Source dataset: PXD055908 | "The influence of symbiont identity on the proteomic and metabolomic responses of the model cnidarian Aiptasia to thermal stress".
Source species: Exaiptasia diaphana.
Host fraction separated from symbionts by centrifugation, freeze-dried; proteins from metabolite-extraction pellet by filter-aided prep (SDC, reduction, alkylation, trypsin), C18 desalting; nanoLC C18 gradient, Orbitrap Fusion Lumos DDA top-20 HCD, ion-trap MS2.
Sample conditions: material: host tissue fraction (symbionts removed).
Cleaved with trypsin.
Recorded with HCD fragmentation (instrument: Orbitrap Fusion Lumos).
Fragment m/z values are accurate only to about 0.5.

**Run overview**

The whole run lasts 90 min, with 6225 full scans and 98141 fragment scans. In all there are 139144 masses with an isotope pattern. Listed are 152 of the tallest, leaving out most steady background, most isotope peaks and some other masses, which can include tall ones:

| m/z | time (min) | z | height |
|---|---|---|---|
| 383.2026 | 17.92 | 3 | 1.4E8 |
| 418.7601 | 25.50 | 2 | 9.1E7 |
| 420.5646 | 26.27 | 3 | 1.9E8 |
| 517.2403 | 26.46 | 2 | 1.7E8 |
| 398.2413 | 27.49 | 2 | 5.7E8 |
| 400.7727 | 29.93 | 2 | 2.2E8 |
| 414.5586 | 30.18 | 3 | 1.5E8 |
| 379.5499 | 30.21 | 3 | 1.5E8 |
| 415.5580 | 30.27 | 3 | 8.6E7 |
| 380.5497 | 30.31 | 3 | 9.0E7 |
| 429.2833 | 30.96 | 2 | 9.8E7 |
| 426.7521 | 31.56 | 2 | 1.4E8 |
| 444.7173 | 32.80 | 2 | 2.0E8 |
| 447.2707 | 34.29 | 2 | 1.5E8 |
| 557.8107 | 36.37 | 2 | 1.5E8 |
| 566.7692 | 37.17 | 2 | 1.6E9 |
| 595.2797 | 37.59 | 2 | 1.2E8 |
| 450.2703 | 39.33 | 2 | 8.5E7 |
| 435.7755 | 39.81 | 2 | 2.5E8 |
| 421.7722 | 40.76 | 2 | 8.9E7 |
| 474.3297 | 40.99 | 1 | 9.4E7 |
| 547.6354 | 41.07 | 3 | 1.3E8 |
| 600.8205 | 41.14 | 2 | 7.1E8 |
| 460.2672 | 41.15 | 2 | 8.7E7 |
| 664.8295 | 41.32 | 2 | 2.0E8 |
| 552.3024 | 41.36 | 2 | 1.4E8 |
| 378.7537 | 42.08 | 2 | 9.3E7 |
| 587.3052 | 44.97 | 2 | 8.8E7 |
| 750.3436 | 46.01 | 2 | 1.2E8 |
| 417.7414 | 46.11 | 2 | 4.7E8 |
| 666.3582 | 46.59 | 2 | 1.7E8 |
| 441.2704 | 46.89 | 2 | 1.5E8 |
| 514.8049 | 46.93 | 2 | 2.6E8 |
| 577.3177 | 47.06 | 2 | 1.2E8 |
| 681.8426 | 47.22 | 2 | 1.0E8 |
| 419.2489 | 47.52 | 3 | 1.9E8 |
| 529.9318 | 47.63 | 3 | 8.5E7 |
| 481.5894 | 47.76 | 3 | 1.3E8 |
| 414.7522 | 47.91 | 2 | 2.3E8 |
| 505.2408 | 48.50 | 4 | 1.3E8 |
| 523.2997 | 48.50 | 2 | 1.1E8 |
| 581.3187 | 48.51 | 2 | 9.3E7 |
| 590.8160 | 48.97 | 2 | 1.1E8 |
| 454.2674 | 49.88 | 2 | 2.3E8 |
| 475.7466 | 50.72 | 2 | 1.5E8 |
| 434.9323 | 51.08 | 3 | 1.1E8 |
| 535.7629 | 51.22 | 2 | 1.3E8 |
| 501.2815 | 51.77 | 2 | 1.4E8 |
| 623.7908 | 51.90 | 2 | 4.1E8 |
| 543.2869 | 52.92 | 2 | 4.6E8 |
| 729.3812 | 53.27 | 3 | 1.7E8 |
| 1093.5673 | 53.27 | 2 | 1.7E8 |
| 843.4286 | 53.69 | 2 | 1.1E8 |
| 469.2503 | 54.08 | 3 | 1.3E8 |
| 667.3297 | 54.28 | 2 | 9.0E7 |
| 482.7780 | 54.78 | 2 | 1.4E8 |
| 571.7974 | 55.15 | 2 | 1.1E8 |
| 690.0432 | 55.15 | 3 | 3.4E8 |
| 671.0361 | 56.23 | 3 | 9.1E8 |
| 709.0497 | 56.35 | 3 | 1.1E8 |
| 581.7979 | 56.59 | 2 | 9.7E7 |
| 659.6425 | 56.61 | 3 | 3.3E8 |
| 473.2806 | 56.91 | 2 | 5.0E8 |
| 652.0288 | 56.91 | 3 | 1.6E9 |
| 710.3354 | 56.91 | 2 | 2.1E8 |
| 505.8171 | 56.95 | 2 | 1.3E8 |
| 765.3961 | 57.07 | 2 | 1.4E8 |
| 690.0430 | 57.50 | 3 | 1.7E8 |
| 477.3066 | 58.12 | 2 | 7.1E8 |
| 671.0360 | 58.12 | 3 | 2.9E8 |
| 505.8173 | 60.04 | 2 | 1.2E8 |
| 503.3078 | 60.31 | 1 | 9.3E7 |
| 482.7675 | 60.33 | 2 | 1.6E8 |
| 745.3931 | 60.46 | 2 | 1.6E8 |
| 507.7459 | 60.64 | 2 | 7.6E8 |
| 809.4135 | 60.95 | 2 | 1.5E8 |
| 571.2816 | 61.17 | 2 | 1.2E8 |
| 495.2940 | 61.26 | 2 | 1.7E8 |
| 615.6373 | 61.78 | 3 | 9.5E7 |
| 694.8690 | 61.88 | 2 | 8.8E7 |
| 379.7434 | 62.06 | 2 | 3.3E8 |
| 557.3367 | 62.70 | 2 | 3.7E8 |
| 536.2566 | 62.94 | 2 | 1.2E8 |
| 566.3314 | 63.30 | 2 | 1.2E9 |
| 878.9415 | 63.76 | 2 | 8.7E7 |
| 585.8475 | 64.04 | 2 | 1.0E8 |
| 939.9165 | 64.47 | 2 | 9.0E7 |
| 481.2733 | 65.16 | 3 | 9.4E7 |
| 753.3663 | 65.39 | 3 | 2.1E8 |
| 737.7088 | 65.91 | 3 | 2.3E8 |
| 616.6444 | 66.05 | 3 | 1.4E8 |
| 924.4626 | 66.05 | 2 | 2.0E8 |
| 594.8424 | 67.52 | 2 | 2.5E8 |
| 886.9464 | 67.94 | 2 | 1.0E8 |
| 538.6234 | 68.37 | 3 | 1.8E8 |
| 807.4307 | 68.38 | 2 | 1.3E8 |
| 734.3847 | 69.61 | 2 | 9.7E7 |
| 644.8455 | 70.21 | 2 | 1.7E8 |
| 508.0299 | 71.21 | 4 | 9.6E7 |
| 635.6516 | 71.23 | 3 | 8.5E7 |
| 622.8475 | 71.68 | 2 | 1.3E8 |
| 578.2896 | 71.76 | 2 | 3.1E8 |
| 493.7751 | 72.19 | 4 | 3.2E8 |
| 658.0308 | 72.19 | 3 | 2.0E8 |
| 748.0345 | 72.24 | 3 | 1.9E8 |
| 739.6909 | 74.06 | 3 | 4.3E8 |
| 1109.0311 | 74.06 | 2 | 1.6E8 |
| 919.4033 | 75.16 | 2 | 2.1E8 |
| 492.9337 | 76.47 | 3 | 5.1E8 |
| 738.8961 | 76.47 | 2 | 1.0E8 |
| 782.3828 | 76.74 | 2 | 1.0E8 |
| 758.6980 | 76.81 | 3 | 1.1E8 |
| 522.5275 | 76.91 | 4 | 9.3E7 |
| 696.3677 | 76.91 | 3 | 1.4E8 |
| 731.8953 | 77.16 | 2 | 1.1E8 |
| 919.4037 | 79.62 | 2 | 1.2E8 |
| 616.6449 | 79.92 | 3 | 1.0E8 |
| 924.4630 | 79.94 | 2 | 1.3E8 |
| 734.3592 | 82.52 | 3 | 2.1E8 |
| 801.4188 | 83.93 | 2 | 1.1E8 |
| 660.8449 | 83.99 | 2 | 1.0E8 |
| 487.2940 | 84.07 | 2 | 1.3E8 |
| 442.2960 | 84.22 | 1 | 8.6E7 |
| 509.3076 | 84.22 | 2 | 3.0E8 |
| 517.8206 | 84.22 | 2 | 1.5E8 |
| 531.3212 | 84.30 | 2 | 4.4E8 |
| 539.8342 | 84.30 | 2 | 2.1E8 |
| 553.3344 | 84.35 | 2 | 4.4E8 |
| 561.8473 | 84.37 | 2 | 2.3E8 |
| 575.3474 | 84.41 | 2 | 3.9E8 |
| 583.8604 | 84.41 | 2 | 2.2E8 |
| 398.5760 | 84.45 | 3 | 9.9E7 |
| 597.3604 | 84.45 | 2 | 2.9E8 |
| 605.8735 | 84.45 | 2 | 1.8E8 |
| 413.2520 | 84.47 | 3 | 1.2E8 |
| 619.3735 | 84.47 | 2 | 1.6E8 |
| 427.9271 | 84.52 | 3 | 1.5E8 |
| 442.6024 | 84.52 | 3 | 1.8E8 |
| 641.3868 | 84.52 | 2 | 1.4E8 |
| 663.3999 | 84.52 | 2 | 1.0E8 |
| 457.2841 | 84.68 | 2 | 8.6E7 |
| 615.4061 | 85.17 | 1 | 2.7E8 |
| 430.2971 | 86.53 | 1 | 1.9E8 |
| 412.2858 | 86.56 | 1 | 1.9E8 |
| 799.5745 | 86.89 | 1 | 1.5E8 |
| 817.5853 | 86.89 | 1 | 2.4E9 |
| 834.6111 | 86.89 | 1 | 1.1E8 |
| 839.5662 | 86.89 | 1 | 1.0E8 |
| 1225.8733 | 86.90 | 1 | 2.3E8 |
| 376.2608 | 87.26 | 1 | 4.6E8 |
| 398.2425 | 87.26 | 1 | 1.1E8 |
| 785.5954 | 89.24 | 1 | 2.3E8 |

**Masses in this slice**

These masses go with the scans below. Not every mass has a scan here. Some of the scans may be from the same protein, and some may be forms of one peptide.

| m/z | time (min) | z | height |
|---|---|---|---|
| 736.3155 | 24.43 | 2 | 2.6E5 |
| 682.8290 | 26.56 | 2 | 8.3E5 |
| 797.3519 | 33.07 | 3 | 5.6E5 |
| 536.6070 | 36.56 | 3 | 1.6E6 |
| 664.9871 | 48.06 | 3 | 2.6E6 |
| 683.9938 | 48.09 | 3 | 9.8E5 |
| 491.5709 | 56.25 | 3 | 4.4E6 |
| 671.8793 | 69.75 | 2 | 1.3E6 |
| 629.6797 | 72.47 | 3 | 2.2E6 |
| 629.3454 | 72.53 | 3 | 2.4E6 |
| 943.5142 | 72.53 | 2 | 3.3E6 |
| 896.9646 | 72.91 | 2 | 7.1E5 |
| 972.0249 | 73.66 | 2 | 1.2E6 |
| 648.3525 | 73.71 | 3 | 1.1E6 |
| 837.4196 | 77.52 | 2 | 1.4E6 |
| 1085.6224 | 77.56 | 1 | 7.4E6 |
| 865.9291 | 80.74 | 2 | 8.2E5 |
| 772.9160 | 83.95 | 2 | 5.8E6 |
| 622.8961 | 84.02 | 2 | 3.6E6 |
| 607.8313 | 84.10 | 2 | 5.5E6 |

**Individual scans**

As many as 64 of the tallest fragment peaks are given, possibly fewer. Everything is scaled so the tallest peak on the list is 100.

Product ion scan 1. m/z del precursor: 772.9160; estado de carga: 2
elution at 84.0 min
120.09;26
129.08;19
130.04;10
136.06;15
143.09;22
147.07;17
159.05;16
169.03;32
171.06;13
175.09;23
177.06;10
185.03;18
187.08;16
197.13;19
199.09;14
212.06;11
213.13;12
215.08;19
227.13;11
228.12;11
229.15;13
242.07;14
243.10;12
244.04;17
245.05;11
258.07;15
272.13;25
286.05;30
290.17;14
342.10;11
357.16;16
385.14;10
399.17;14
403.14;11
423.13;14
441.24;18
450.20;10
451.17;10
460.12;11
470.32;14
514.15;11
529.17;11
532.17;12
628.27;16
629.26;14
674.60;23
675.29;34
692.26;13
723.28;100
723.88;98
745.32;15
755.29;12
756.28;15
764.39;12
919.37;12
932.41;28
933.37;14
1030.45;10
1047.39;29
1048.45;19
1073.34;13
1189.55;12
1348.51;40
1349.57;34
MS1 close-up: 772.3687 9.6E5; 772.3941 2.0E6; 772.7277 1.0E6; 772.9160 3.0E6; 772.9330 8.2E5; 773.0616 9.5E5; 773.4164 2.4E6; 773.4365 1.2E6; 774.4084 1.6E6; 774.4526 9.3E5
Annotation: {"y1 +R": 175.09, "y4 +GFA": 450.20, "y6 +LE": 692.26, "y7^2 +I": 403.14, "y8 +N": 919.37, "y8^2": 460.12, "y9 +Q": 1047.39, "y12 +PGF": 1348.51, "b2 +VP": 197.13, "y2-H2O": 228.12, "y2-NH3": 229.15, "y9-NH3": 1030.45, "a2": 169.03, "a5": 470.32, "y12^2 or y6-NH3": 675.29, "y13^2 or b7-NH3": 723.28, "imm F": 120.09, "y9 M+1": 1048.45, "y12 M+1": 1349.57}
Ranking:
1. VPPGFQNILEGFAR	secure, 99%
Protein: RIIa domain-containing protein (A0A913XQ88)

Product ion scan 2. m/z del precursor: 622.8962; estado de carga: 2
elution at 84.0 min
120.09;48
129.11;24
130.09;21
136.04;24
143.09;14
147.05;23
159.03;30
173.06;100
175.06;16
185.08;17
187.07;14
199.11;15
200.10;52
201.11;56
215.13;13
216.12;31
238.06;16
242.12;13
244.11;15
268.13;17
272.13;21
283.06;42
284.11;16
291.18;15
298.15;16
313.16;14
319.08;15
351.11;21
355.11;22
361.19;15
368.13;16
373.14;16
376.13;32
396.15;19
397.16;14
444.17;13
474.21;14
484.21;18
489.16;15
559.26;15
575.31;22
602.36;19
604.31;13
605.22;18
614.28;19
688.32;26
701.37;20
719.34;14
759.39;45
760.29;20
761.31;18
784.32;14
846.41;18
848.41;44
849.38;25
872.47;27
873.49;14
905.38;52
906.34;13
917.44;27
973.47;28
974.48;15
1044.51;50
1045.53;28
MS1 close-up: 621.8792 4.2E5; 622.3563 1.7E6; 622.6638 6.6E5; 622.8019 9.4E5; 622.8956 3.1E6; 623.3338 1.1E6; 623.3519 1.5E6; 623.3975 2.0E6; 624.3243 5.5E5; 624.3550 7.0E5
Annotation: {"y1 +K": 147.05, "y4 +TLL": 474.21, "y5 +T": 575.31, "y6 +I": 688.32, "y7 +A": 759.39, "y9 +TL": 973.47, "y10 +A": 1044.51, "b2 +SI": 201.11, "b3 +A": 272.13, "y1-H2O": 129.11, "y2-H2O": 242.12, "b4-H2O": 355.11, "a2": 173.06, "a3": 244.11, "b4 or y3": 373.14, "y8 or b9": 872.47, "y7 M+1": 760.29, "y9 M+1": 974.48, "y10 M+1": 1045.53}
Ranking:
1. SIATLAITTLLK	secure, 99%
Protein: Coatomer subunit gamma (A0A913YNE0)

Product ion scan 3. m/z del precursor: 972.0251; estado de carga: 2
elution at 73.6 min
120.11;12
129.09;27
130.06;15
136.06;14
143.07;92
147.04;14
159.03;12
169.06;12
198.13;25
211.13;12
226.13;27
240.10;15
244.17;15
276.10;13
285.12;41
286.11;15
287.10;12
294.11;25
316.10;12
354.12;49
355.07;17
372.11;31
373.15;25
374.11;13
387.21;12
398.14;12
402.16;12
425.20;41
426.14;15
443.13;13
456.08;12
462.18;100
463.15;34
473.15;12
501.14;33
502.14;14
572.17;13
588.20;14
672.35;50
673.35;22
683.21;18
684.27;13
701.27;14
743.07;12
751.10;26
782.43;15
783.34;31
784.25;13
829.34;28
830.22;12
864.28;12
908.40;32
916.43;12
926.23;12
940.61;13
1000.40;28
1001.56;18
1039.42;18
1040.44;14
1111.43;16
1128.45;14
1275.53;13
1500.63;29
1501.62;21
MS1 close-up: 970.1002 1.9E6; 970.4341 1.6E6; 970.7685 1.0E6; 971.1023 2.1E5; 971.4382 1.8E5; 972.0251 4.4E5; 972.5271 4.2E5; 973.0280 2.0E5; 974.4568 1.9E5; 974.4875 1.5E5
Annotation: {"y1 +K": 147.04, "y2 +F": 294.11, "y4 +PA": 462.18, "y6 +PI": 672.35, "y9 +SIQ": 1000.40, "y9^2": 501.14, "y10 +Q": 1128.45, "y11 +F": 1275.53, "y13 +PQ": 1500.63, "y13^2": 751.10, "b2 +(+57.02)-IN": 285.12, "b3 +S": 372.11, "b4 +A": 443.13, "y1-H2O": 129.09, "y2-H2O": 276.10, "y7-H2O": 782.43, "y7-NH3": 783.34, "b3-H2O": 354.12, "b4-H2O": 425.20, "a1": 143.07, "imm F": 120.11, "y4 M+1": 463.15, "y6 M+1": 673.35, "y7-NH3 M+1": 784.25, "y9 M+1": 1001.56, "y13 M+1": 1501.62}
Ranking:
1. (+57.02)-INSAPQFQSIQPIPAFK	favoured, 70%
Protein: monoamine oxidase (A0A913YG98), if the peptide is right

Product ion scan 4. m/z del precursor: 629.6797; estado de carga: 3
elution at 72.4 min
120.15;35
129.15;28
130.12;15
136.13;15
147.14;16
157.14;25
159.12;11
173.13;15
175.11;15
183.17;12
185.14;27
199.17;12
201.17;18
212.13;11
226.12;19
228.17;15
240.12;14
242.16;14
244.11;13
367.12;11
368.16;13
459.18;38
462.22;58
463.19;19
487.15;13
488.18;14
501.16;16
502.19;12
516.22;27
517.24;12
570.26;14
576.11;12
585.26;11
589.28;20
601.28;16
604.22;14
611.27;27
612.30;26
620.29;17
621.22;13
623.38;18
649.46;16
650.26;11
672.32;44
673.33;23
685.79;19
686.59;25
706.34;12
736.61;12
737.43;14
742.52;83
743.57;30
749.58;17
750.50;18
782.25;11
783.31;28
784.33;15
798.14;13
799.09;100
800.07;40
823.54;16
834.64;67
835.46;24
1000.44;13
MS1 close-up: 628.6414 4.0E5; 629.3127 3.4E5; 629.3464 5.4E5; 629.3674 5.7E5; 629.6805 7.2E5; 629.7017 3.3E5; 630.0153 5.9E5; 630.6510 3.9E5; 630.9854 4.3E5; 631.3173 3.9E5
Annotation: {"y1 +K": 147.14, "y3^2 +AF": 183.17, "y4 +P": 462.22, "y6 +PI": 672.32, "y9 +SIQ": 1000.44, "b2 +IN": 228.17, "b6": 611.27, "b9^2 +FQS": 487.15, "y1-H2O": 129.15, "b4-H2O": 368.16, "precursor-H2O^3": 623.38, "imm F": 120.15, "y4 M+1": 463.19, "y6 M+1": 673.33}
Ranking:
1. INSAPQFQSIQPIPAFK as its M+1 isotope	secure, 99%
Protein: monoamine oxidase (A0A913YG98)

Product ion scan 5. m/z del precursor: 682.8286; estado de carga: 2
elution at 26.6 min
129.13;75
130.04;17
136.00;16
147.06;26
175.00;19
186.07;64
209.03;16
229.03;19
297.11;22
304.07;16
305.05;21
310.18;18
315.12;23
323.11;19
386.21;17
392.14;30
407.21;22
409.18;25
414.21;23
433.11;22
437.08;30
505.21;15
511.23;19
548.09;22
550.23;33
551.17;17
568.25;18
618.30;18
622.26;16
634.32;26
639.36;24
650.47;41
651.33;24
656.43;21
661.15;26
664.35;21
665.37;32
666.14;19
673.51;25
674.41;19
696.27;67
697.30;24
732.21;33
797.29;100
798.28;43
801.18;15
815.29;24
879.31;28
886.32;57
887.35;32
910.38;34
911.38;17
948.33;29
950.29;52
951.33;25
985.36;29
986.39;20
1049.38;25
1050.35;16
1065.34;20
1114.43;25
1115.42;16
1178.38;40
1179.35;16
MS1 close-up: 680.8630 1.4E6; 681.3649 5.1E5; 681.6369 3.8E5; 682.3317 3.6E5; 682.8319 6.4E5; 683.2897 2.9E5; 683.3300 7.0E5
Annotation: {"y1 +K": 147.06, "y2 +Y": 310.18, "y4 +NS": 511.23, "y5 +Q": 639.36, "y6 +G": 696.27, "y7 +T": 797.29, "y8 +L": 910.38, "y11^2 +PNN": 618.30, "b5": 568.25, "y1-H2O": 129.13, "y5-NH3": 622.26, "b2-H2O": 209.03, "b3-H2O": 323.11, "b4-H2O": 437.08, "b5-H2O": 550.23, "b9-H2O": 950.29, "imm Y": 136.00, "y6 M+1": 697.30, "y7 M+1": 798.28, "y8 M+1": 911.38}
Ranking:
1. EPNNLTGQNSYK	secure, 99%
Protein: Large ribosomal subunit protein eL28 (A0A913Y6Q7)

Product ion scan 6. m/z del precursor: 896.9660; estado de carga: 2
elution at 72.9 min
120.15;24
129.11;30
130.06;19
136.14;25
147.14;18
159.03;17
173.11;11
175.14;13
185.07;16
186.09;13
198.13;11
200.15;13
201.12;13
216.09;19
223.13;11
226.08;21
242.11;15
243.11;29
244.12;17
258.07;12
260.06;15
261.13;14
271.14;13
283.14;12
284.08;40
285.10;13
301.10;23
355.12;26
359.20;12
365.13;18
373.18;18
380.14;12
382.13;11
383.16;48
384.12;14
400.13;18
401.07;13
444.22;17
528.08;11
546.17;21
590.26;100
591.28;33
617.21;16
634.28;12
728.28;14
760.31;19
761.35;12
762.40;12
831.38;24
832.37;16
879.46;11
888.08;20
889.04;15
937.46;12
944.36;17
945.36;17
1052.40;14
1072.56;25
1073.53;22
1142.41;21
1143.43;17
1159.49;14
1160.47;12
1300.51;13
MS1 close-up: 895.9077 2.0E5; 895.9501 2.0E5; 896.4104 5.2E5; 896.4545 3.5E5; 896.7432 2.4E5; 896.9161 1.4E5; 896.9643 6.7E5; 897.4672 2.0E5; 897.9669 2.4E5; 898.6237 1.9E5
Annotation: {"y1 +K": 147.14, "y3 +FA": 365.13, "y5 +PQ": 590.26, "y7 +GI": 760.31, "y8 +A": 831.38, "y10 +QL": 1072.56, "y11 +S": 1159.49, "b2 +(+57.02)-QD": 301.10, "b3 +V": 400.13, "b5 +YA": 634.28, "b12": 1300.51, "y1-H2O": 129.11, "y2-H2O": 200.15, "b2-H2O": 283.14, "b2-NH3": 284.08, "b3-H2O": 382.13, "b3-NH3": 383.16, "b4-NH3": 546.17, "b5-NH3": 617.21, "b8-H2O or y9": 944.36, "precursor-H2O^2": 888.08, "imm F": 120.15, "imm Y": 136.14, "b3-NH3 M+1": 384.12, "y5 M+1": 591.28, "y7 M+1": 761.35, "y11 M+1": 1160.47}
Ranking:
1. (+57.02)-QDVYASQLAGIPQFAK	uncertain, 55%
2. QD(+57.02)VYASQLAGIPQFAK	outside chance, 20%
Protein: Coatomer subunit gamma (A0A913YNE0), if the peptide is right

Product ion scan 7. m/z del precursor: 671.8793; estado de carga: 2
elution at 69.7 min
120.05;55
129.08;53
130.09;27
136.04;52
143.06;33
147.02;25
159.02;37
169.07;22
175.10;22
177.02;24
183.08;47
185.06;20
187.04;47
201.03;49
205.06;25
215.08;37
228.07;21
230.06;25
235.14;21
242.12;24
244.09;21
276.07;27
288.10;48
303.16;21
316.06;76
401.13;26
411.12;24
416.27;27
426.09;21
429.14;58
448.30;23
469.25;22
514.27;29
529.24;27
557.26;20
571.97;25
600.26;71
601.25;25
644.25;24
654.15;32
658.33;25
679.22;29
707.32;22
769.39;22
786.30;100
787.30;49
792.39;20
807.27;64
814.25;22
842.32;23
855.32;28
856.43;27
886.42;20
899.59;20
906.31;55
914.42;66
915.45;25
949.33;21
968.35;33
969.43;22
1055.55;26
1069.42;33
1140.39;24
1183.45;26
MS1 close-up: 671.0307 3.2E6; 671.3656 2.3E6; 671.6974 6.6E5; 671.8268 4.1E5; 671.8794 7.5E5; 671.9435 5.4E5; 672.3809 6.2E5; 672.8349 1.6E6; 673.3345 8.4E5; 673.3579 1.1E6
Annotation: {"y1 +K": 147.02, "y2 +R": 303.16, "y3 +I": 416.27, "y4 +I": 529.24, "y5 +A": 600.26, "y6 +W": 786.30, "y7 +Q": 914.42, "y8^2 +L": 514.27, "y9^2 +D": 571.97, "b2 +(+42.01)-SA": 201.03, "b3 +D": 316.06, "b4 +L": 429.14, "b5 +Q": 557.26, "b7 +WA": 814.25, "y1-H2O": 129.08, "y6-NH3": 769.39, "b2-H2O": 183.08, "b4-H2O": 411.12, "a3": 288.10, "a4": 401.13, "imm W": 159.02, "y5 M+1": 601.25, "y6 M+1": 787.30, "y7 M+1": 915.45}
Ranking:
1. (+42.01)-SADLQWAIIRK	secure, 99%
Protein: Large ribosomal subunit protein eL28 (A0A913Y6Q7)

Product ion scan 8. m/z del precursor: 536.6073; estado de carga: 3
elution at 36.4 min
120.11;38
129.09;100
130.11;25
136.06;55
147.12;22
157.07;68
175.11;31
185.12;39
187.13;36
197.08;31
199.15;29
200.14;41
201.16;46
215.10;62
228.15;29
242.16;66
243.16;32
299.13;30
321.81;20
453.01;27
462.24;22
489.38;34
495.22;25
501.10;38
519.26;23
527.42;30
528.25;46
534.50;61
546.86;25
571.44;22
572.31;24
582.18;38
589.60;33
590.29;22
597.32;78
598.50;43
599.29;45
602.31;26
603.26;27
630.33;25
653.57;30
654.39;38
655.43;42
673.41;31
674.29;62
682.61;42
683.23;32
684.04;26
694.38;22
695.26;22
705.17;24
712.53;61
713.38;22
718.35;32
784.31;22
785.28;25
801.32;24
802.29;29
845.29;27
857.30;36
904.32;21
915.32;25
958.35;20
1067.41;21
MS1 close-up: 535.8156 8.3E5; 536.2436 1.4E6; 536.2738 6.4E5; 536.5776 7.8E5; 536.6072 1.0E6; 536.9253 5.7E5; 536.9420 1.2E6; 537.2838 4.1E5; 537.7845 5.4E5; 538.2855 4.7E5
Annotation: {"y1 +R": 175.11, "y4 +ESA": 462.24, "y5 +K": 590.29, "y6 +D": 705.17, "y8 +AQ": 904.32, "y8^2": 453.01, "y9 +Y": 1067.41, "y9^2": 534.50, "y11^2 +IE": 655.43, "y12^2 +N": 712.53, "b2 +AL": 185.12, "b3 +N": 299.13, "y2-H2O": 228.15, "y5-H2O": 572.31, "a2 or y1-H2O": 157.07, "imm Y": 136.06}
Ranking:
1. ALNIEYAQDKESAR	secure, 99%
Protein: RRM domain-containing protein (A0A913XN97)

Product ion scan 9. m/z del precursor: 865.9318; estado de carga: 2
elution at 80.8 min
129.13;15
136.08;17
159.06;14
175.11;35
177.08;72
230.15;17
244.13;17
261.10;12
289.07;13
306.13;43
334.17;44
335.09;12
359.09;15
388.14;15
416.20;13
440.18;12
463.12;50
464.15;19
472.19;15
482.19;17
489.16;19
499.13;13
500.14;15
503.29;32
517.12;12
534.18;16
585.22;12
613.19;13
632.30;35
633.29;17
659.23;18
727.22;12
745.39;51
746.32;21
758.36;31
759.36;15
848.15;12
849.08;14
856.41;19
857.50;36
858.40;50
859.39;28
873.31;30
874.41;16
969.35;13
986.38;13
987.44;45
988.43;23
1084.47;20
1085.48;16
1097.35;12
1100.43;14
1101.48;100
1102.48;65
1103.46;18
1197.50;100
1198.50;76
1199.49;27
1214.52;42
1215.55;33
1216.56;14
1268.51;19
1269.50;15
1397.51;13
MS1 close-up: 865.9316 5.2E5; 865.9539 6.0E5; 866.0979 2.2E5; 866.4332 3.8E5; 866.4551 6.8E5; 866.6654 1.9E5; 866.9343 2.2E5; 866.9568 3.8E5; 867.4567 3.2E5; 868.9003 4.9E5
Annotation: {"y1 +R": 175.11, "y4 +GAW": 489.16, "y6 +GL": 659.23, "y7 +V": 758.36, "y8 +D": 873.31, "y9 +I": 986.38, "y10 +N": 1100.43, "y11 +P": 1197.50, "y12 +A": 1268.51, "y13 +E": 1397.51, "b2 +(+57.02)-FE": 334.17, "b3 +E": 463.12, "b4 +A": 534.18, "b6 +PN": 745.39, "b7 +I": 858.40, "y4-NH3": 472.19, "y5-NH3": 585.22, "y8-NH3": 856.41, "b5-H2O": 613.19, "b6-H2O": 727.22, "a1": 177.08, "a2": 306.13, "imm W": 159.06, "b3 M+1": 464.15, "b6 M+1": 746.32, "y7 M+1": 759.36, "b7 M+1": 859.39, "y8 M+1": 874.41, "y11 M+1": 1198.50, "y12 M+1": 1269.50}
Ranking:
1. (+57.02)-FEEAPNIDVGLGAWR	uncertain, 55%
2. FE(+57.02)EAPNIDVGLGAWR	outside chance, 20%
Protein: monoamine oxidase (A0A913YG98), if the peptide is right

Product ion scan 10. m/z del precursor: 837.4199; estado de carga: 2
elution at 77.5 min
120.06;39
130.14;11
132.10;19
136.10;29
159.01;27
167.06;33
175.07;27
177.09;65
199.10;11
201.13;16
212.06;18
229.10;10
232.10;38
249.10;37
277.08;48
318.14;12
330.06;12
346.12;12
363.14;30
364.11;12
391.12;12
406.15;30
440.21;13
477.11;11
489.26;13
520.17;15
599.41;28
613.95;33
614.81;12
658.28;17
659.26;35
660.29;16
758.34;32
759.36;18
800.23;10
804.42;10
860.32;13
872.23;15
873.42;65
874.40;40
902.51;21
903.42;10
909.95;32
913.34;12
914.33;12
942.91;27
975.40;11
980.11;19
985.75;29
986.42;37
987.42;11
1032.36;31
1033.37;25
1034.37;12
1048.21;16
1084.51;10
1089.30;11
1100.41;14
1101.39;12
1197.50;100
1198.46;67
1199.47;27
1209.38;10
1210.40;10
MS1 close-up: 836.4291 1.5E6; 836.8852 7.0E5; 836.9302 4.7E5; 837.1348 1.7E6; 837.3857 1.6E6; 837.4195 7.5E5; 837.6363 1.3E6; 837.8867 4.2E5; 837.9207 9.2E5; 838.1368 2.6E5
Annotation: {"y1 +R": 175.07, "y4 +GAW": 489.26, "y6 +GL": 659.26, "y7 +V": 758.34, "y8 +D": 873.42, "y9 +I": 986.42, "y10 +N": 1100.41, "y11 +P": 1197.50, "y11^2": 599.41, "b2 +FE": 277.08, "b3 +E": 406.15, "b4 +A": 477.11, "a2": 249.10, "imm W": 159.01, "y6 M+1": 660.29, "y7 M+1": 759.36, "y8 M+1": 874.40, "y9 M+1": 987.42, "y11 M+1": 1198.46}
Ranking:
1. FEEAPNIDVGLGAWR	secure, 99%
Protein: monoamine oxidase (A0A913YG98)

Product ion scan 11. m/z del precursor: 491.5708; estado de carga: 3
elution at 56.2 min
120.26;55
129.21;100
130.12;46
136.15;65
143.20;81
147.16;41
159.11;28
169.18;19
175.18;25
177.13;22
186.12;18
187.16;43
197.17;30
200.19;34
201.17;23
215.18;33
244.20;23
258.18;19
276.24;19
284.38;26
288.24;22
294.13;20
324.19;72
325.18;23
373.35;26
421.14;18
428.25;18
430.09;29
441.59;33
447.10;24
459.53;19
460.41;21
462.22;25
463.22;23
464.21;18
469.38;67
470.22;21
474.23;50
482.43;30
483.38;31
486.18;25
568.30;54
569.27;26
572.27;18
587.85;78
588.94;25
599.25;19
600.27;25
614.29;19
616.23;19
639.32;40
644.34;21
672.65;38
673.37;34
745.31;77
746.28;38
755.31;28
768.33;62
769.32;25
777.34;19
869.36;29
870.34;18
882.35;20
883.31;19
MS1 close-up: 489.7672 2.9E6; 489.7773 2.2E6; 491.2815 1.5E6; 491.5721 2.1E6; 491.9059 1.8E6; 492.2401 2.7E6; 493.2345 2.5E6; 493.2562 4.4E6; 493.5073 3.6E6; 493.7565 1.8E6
Annotation: {"y1 +K": 147.16, "y2 +E": 276.24, "y5 +PWW": 745.31, "y5^2": 373.35, "y6 +H": 882.35, "y6^2": 441.59, "y8^2 +YE": 587.85, "y9^2 +I": 644.34, "y9^3": 430.09, "y10^2 +G": 672.65, "b3 +GAG": 186.12, "b10^2": 599.25, "y2-H2O": 258.18, "b2 or y1-H2O": 129.21, "y3 or b5": 462.22, "imm Y": 136.15, "imm W": 159.11, "y5 M+1": 746.28}
Ranking:
1. GAGIYEHPWWEK	probable, 95%
Protein: monoamine oxidase (A0A913YG98)

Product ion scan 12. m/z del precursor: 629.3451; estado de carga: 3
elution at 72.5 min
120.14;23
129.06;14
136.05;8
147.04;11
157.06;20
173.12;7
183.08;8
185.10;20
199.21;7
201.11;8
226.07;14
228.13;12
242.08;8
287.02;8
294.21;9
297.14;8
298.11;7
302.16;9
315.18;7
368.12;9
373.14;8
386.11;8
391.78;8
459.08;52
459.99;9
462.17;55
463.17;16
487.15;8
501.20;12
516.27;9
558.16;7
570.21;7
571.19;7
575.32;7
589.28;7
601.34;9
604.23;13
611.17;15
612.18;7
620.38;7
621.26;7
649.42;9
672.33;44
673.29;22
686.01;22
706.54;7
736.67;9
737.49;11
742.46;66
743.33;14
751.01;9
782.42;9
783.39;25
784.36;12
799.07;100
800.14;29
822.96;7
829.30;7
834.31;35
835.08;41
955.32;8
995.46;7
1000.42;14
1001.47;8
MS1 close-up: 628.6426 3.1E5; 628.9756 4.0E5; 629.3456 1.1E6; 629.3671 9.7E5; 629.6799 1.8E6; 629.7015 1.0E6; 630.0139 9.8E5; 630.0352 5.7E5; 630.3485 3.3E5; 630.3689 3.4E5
Annotation: {"y1 +K": 147.04, "y2 +F": 294.21, "y3^2 +A": 183.08, "y4 +P": 462.17, "y5 +I": 575.32, "y6 +P": 672.33, "y9 +SIQ": 1000.42, "y9^2": 501.20, "y13^2": 751.01, "b2 +IN": 228.13, "b3 +S": 315.18, "b4 +A": 386.11, "b6 +PQ": 611.17, "b9^2 +FQS": 487.15, "y1-H2O": 129.06, "y5-NH3": 558.16, "y7-H2O": 782.42, "y7-NH3": 783.39, "b3-H2O": 297.14, "b4-H2O": 368.12, "b9-H2O": 955.32, "a3": 287.02, "y4 M+1": 463.17, "b6 M+1": 612.18, "y6 M+1": 673.29, "y7-NH3 M+1": 784.36, "y9 M+1": 1001.47}
Ranking:
1. INSAPQFQSIQPIPAFK	secure, 99%
Protein: monoamine oxidase (A0A913YG98)

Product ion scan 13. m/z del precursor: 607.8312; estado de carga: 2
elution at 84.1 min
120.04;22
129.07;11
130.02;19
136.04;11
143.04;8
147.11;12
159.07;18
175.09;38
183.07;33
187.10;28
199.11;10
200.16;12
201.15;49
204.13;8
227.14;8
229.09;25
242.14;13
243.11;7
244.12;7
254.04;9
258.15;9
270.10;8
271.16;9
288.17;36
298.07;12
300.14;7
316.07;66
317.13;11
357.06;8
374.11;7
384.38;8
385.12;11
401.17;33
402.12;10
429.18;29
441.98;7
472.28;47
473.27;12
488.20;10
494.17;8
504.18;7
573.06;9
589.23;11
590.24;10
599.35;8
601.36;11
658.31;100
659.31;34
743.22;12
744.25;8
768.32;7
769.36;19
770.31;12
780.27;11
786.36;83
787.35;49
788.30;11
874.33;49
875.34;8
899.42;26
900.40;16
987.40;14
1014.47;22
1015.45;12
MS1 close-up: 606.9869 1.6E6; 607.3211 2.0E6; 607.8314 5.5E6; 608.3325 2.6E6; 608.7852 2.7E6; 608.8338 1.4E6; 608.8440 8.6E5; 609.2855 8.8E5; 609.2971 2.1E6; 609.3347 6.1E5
Relative to scan 7, this peptide measures about 128.10 Da lighter. Shared peaks include that scan's b2, b3 and b4. Shifted by that mass: that scan's y2 to 175.09 (y1 here), y3 to 288.17 (y2 here), y4 to 401.17 (y3 here), y5 to 472.28 (y4 here), y6 to 658.31 (y5 here).
Annotation: {"y1 +R": 175.09, "y2 +I": 288.17, "y3 +I": 401.17, "y4 +A": 472.28, "y5 +W": 658.31, "y6 +Q": 786.36, "y7 +L": 899.42, "y8 +D": 1014.47, "b1 +(+42.01)-S": 130.02, "b2 +A": 201.15, "b3 +D": 316.07, "b4 +L": 429.18, "b6 +QW": 743.22, "y2-H2O": 270.10, "y2-NH3": 271.16, "y6-H2O": 768.32, "y6-NH3": 769.36, "b2-H2O": 183.07, "b3-H2O": 298.07, "imm W": 159.07, "y3 M+1": 402.12, "y4 M+1": 473.27, "y5 M+1": 659.31, "y6-NH3 M+1": 770.31, "y6 M+1": 787.35, "y7 M+1": 900.40, "y8 M+1": 1015.45}
Ranking:
1. (+42.01)-SADLQWAIIR	secure, 99%
Protein: Large ribosomal subunit protein eL28 (A0A913Y6Q7)

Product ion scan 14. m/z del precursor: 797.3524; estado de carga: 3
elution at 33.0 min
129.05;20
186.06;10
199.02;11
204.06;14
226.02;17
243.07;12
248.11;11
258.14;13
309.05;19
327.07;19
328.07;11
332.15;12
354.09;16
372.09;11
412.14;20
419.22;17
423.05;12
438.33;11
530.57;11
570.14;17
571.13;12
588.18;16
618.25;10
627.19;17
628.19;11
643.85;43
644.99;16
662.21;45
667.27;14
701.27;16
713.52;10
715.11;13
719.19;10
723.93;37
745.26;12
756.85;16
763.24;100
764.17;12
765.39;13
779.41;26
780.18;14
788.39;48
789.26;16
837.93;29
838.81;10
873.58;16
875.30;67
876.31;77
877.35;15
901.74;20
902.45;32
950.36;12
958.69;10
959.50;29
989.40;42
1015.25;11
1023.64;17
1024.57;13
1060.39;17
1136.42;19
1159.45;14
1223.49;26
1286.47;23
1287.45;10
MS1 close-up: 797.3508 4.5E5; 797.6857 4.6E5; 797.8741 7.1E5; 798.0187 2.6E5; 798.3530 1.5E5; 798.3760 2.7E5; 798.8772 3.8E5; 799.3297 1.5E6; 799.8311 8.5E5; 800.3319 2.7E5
Annotation: {"y5": 618.25, "y7 +PC(+57.02)": 875.30, "y7^2": 438.33, "y9 +GK": 1060.39, "y11 +PE": 1286.47, "y11^2": 643.85, "y12^2 +C(+57.02)": 723.93, "y13^2 +E": 788.39, "y14^2 +V": 837.93, "y15^2 +A": 873.58, "y18^2 +ENG": 1023.64, "b5": 588.18, "b2-H2O": 199.02, "b3-H2O": 327.07, "b5-H2O": 570.14, "b6-H2O": 627.19, "y11 M+1": 1287.45}
Ranking:
1. ESQENGAVEC(+57.02)PEGKPC(+57.02)LNSER	secure, 99%
Protein: Uncharacterized protein (A0A913XII8)

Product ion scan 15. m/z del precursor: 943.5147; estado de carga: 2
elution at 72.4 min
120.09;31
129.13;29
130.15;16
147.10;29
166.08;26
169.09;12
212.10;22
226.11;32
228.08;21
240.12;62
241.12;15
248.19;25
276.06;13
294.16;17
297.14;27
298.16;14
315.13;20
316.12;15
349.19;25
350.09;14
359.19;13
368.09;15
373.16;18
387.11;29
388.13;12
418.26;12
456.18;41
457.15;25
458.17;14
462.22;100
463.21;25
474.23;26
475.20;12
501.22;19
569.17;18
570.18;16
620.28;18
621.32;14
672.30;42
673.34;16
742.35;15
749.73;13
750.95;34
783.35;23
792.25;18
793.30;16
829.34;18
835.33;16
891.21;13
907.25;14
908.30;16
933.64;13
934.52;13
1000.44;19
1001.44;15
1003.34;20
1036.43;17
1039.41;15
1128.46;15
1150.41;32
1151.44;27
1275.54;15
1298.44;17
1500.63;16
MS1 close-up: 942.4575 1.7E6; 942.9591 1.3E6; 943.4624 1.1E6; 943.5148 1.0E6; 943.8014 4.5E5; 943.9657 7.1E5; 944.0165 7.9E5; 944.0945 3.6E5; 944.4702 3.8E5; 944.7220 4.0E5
The same neutral mass as scan 12, at another charge and at about the same time. The peaks in common include scan 12's b2, b3, y1, y2, y4, y6, y9 and y13^2.
Annotation: {"y1 +K": 147.10, "y2 +F": 294.16, "y4 +PA": 462.22, "y6 +PI": 672.30, "y9 +SIQ": 1000.44, "y10 +Q": 1128.46, "y11 +F": 1275.54, "y13 +PQ": 1500.63, "y13^2": 750.95, "b2 +IN": 228.08, "b3 +S": 315.13, "y1-H2O": 129.13, "y2-H2O": 276.06, "y7-NH3": 783.35, "b3-H2O": 297.14, "b4-H2O": 368.09, "precursor-H2O^2": 934.52, "imm F": 120.09, "y4 M+1": 463.21, "y6 M+1": 673.34, "y9 M+1": 1001.44}
Ranking:
1. INSAPQFQSIQPIPAFK	secure, 99%
Protein: monoamine oxidase (A0A913YG98)

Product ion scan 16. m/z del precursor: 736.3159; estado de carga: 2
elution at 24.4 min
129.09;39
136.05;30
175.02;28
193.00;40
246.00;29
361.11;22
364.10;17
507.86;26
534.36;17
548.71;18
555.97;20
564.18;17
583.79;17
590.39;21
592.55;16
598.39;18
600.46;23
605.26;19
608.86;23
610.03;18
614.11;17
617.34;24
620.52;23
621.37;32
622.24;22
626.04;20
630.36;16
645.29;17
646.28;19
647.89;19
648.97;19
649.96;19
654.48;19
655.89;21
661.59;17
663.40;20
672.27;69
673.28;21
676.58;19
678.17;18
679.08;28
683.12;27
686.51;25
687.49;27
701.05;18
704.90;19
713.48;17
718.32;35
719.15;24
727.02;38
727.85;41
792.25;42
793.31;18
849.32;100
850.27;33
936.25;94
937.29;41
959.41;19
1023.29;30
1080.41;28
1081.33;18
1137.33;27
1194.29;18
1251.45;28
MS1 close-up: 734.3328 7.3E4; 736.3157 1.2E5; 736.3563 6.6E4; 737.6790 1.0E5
Annotation: {"y1 +R": 175.02, "y3 +GE": 361.11, "y5 +PY": 621.37, "y6 +G": 678.17, "y8 +GG": 792.25, "y9 +G": 849.32, "y10 +S": 936.25, "y11 +S": 1023.29, "y12 +G": 1080.41, "y13 +G": 1137.33, "y14 +G": 1194.29, "y15 +G": 1251.45, "a2": 193.00, "a5": 364.10, "precursor-H2O^2": 727.02, "imm Y": 136.05, "y8 M+1": 793.31, "y9 M+1": 850.27, "y10 M+1": 937.29, "y12 M+1": 1081.33}
Ranking:
1. GYGGGGSSGGGGPYGER	secure, 99%
Protein: RRM domain-containing protein (A0A913XN97)

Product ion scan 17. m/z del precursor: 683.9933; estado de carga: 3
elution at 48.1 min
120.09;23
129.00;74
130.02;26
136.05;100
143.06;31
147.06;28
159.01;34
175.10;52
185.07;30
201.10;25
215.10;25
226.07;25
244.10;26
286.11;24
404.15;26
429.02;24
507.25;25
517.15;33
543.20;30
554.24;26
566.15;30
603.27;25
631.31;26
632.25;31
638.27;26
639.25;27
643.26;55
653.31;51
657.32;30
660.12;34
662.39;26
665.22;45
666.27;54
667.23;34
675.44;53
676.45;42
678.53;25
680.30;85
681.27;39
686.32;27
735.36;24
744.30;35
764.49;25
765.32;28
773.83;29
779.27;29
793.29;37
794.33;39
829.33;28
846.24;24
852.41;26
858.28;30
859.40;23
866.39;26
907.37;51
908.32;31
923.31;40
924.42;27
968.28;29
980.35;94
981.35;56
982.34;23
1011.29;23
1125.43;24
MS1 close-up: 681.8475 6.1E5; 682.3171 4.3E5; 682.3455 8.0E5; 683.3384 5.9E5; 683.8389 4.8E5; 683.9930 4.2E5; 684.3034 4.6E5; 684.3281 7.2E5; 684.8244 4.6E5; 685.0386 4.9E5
Annotation: {"y1 +R": 175.10, "y3 +ND": 404.15, "y4 +L": 517.15, "y5 +Y": 680.30, "y6 +V": 779.27, "y7 +S": 866.39, "y8 +G": 923.31, "y9 +G": 980.35, "b4": 566.15, "b5 +V": 665.22, "b6 +Q": 793.29, "b7 +N": 907.37, "y10-H2O": 1125.43, "a6": 765.32, "imm Y": 136.05, "y5 M+1": 681.27, "b7 M+1": 908.32, "y8 M+1": 924.42, "y9 M+1": 981.35}
Ranking:
1. LH(+57.02)EEVQNYGGSVYLNDR	outside chance, 35%
2. (+57.02)-LHEEVQNYGGSVYLNDR	outside chance, 20%
3. LHE(+57.02)EVQNYGGSVYLNDR	outside chance, 10%
4. LHEE(+57.02)VQNYGGSVYLNDR	outside chance, 10%
Protein: monoamine oxidase (A0A913YG98), if the peptide is right

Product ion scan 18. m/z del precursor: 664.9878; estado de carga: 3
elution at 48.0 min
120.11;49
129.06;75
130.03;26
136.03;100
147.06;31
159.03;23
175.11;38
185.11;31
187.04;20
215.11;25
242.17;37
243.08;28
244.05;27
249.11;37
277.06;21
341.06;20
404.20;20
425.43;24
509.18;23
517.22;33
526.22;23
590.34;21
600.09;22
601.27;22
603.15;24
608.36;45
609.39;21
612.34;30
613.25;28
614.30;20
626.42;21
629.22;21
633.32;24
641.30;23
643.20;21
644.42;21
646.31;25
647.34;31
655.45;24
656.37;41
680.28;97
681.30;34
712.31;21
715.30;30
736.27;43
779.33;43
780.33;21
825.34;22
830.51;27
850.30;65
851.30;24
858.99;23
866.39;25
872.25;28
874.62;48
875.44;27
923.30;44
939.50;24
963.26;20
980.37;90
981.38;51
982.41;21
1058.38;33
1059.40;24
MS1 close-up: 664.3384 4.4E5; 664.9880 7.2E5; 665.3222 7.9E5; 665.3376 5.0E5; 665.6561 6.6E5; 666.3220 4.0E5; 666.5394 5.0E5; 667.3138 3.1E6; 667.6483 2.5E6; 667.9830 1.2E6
Annotation: {"y1 +R": 175.11, "y3 +ND": 404.20, "y4 +L": 517.22, "y5 +Y": 680.28, "y6 +V": 779.33, "y7 +S": 866.39, "y8 +G": 923.30, "y9 +G": 980.37, "y11^2 +NY": 629.22, "y15^2": 872.25, "b4": 509.18, "b6 +VQ": 736.27, "b7 +N": 850.30, "imm Y": 136.03, "y5 M+1": 681.30, "y6 M+1": 780.33, "b7 M+1": 851.30, "y9 M+1": 981.38}
Ranking:
1. LHEEVQNYGGSVYLNDR	secure, 99%
Protein: monoamine oxidase (A0A913YG98)

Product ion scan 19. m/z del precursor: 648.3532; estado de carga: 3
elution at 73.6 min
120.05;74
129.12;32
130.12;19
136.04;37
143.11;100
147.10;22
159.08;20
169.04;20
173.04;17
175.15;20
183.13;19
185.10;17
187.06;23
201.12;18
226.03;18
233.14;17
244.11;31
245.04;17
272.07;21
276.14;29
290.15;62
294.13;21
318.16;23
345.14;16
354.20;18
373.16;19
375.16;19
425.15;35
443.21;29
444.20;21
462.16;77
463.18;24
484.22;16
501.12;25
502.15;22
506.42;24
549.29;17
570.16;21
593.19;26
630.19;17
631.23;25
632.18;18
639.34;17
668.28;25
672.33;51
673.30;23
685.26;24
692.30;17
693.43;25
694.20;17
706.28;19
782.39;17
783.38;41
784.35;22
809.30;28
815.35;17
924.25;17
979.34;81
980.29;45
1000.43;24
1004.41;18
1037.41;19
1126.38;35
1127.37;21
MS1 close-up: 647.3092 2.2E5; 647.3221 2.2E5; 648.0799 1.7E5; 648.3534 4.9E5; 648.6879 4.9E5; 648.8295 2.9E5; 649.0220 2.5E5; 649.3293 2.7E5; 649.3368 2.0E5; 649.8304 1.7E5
Against scan 15, this peptide measures about 57.02 Da heavier. Shared peaks include that scan's y1, y2, y4, y6 and y9.
Annotation: {"y1 +K": 147.10, "y2 +F": 294.13, "y3^2 +A": 183.13, "y4 +P": 462.16, "y6 +PI": 672.33, "y9 +SIQ": 1000.43, "b4": 443.21, "b6 +PQ": 668.28, "b7 +F": 815.35, "b12^2": 685.26, "y1-H2O": 129.12, "y2-H2O": 276.14, "y7-H2O": 782.39, "y7-NH3": 783.38, "y12-H2O^2": 693.43, "b3-H2O": 354.20, "b4-H2O": 425.15, "a1": 143.11, "imm F": 120.05, "y4 M+1": 463.18, "y6 M+1": 673.30, "y7-NH3 M+1": 784.35}
Ranking:
1. (+57.02)-INSAPQFQSIQPIPAFK	favoured, 75%
Protein: monoamine oxidase (A0A913YG98), if the peptide is right

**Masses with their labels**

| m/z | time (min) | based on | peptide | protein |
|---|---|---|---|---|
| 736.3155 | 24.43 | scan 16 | GYGGGGSSGGGGPYGER | RRM domain-containing protein (A0A913XN97) |
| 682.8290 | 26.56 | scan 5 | EPNNLTGQNSYK | Large ribosomal subunit protein eL28 (A0A913Y6Q7) |
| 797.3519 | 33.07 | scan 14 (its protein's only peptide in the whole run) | ESQENGAVEC(+57.02)PEGKPC(+57.02)LNSER | Uncharacterized protein (A0A913XII8) (rests on one peptide) |
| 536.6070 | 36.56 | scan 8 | ALNIEYAQDKESAR | RRM domain-containing protein (A0A913XN97) |
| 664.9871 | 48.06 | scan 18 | LHEEVQNYGGSVYLNDR | monoamine oxidase (A0A913YG98) |
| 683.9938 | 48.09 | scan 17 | LH(+57.02)EEVQNYGGSVYLNDR (only a guess) | monoamine oxidase (A0A913YG98), if the peptide is right |
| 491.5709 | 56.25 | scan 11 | GAGIYEHPWWEK | monoamine oxidase (A0A913YG98) |
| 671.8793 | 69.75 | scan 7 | (+42.01)-SADLQWAIIRK | Large ribosomal subunit protein eL28 (A0A913Y6Q7) |
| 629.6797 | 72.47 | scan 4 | INSAPQFQSIQPIPAFK as its M+1 isotope | monoamine oxidase (A0A913YG98) |
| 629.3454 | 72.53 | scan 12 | INSAPQFQSIQPIPAFK | monoamine oxidase (A0A913YG98) |
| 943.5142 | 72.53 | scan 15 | INSAPQFQSIQPIPAFK | monoamine oxidase (A0A913YG98) |
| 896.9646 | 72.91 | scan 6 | (+57.02)-QDVYASQLAGIPQFAK (uncertain) | Coatomer subunit gamma (A0A913YNE0), if the peptide is right |
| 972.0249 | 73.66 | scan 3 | (+57.02)-INSAPQFQSIQPIPAFK (uncertain) | monoamine oxidase (A0A913YG98), if the peptide is right |
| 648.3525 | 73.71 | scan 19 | (+57.02)-INSAPQFQSIQPIPAFK (uncertain) | monoamine oxidase (A0A913YG98), if the peptide is right |
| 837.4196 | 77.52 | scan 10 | FEEAPNIDVGLGAWR | monoamine oxidase (A0A913YG98) |
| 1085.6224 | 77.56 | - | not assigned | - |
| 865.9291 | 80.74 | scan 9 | (+57.02)-FEEAPNIDVGLGAWR (uncertain) | monoamine oxidase (A0A913YG98), if the peptide is right |
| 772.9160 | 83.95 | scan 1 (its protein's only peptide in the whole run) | VPPGFQNILEGFAR | RIIa domain-containing protein (A0A913XQ88) (rests on one peptide) |
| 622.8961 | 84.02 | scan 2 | SIATLAITTLLK | Coatomer subunit gamma (A0A913YNE0) |
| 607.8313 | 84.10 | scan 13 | (+42.01)-SADLQWAIIR | Large ribosomal subunit protein eL28 (A0A913Y6Q7) |

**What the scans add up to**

- Scans 4, 10, 11, 12, 15 and 18: 4 peptides of monoamine oxidase (A0A913YG98). These scans cover residues 75-89, 235-251 and 296-324 of its 503 residues. Scans 3, 9, 17 and 19 may belong here too.
- Scans 5, 7 and 13: 3 peptides of Large ribosomal subunit protein eL28 (A0A913Y6Q7). These scans cover residues 2-12 and 28-39 of its 138 residues.
- Scans 8 and 16: 2 peptides of RRM domain-containing protein (A0A913XN97). These scans cover residues 81-94 and 290-306 of its 339 residues.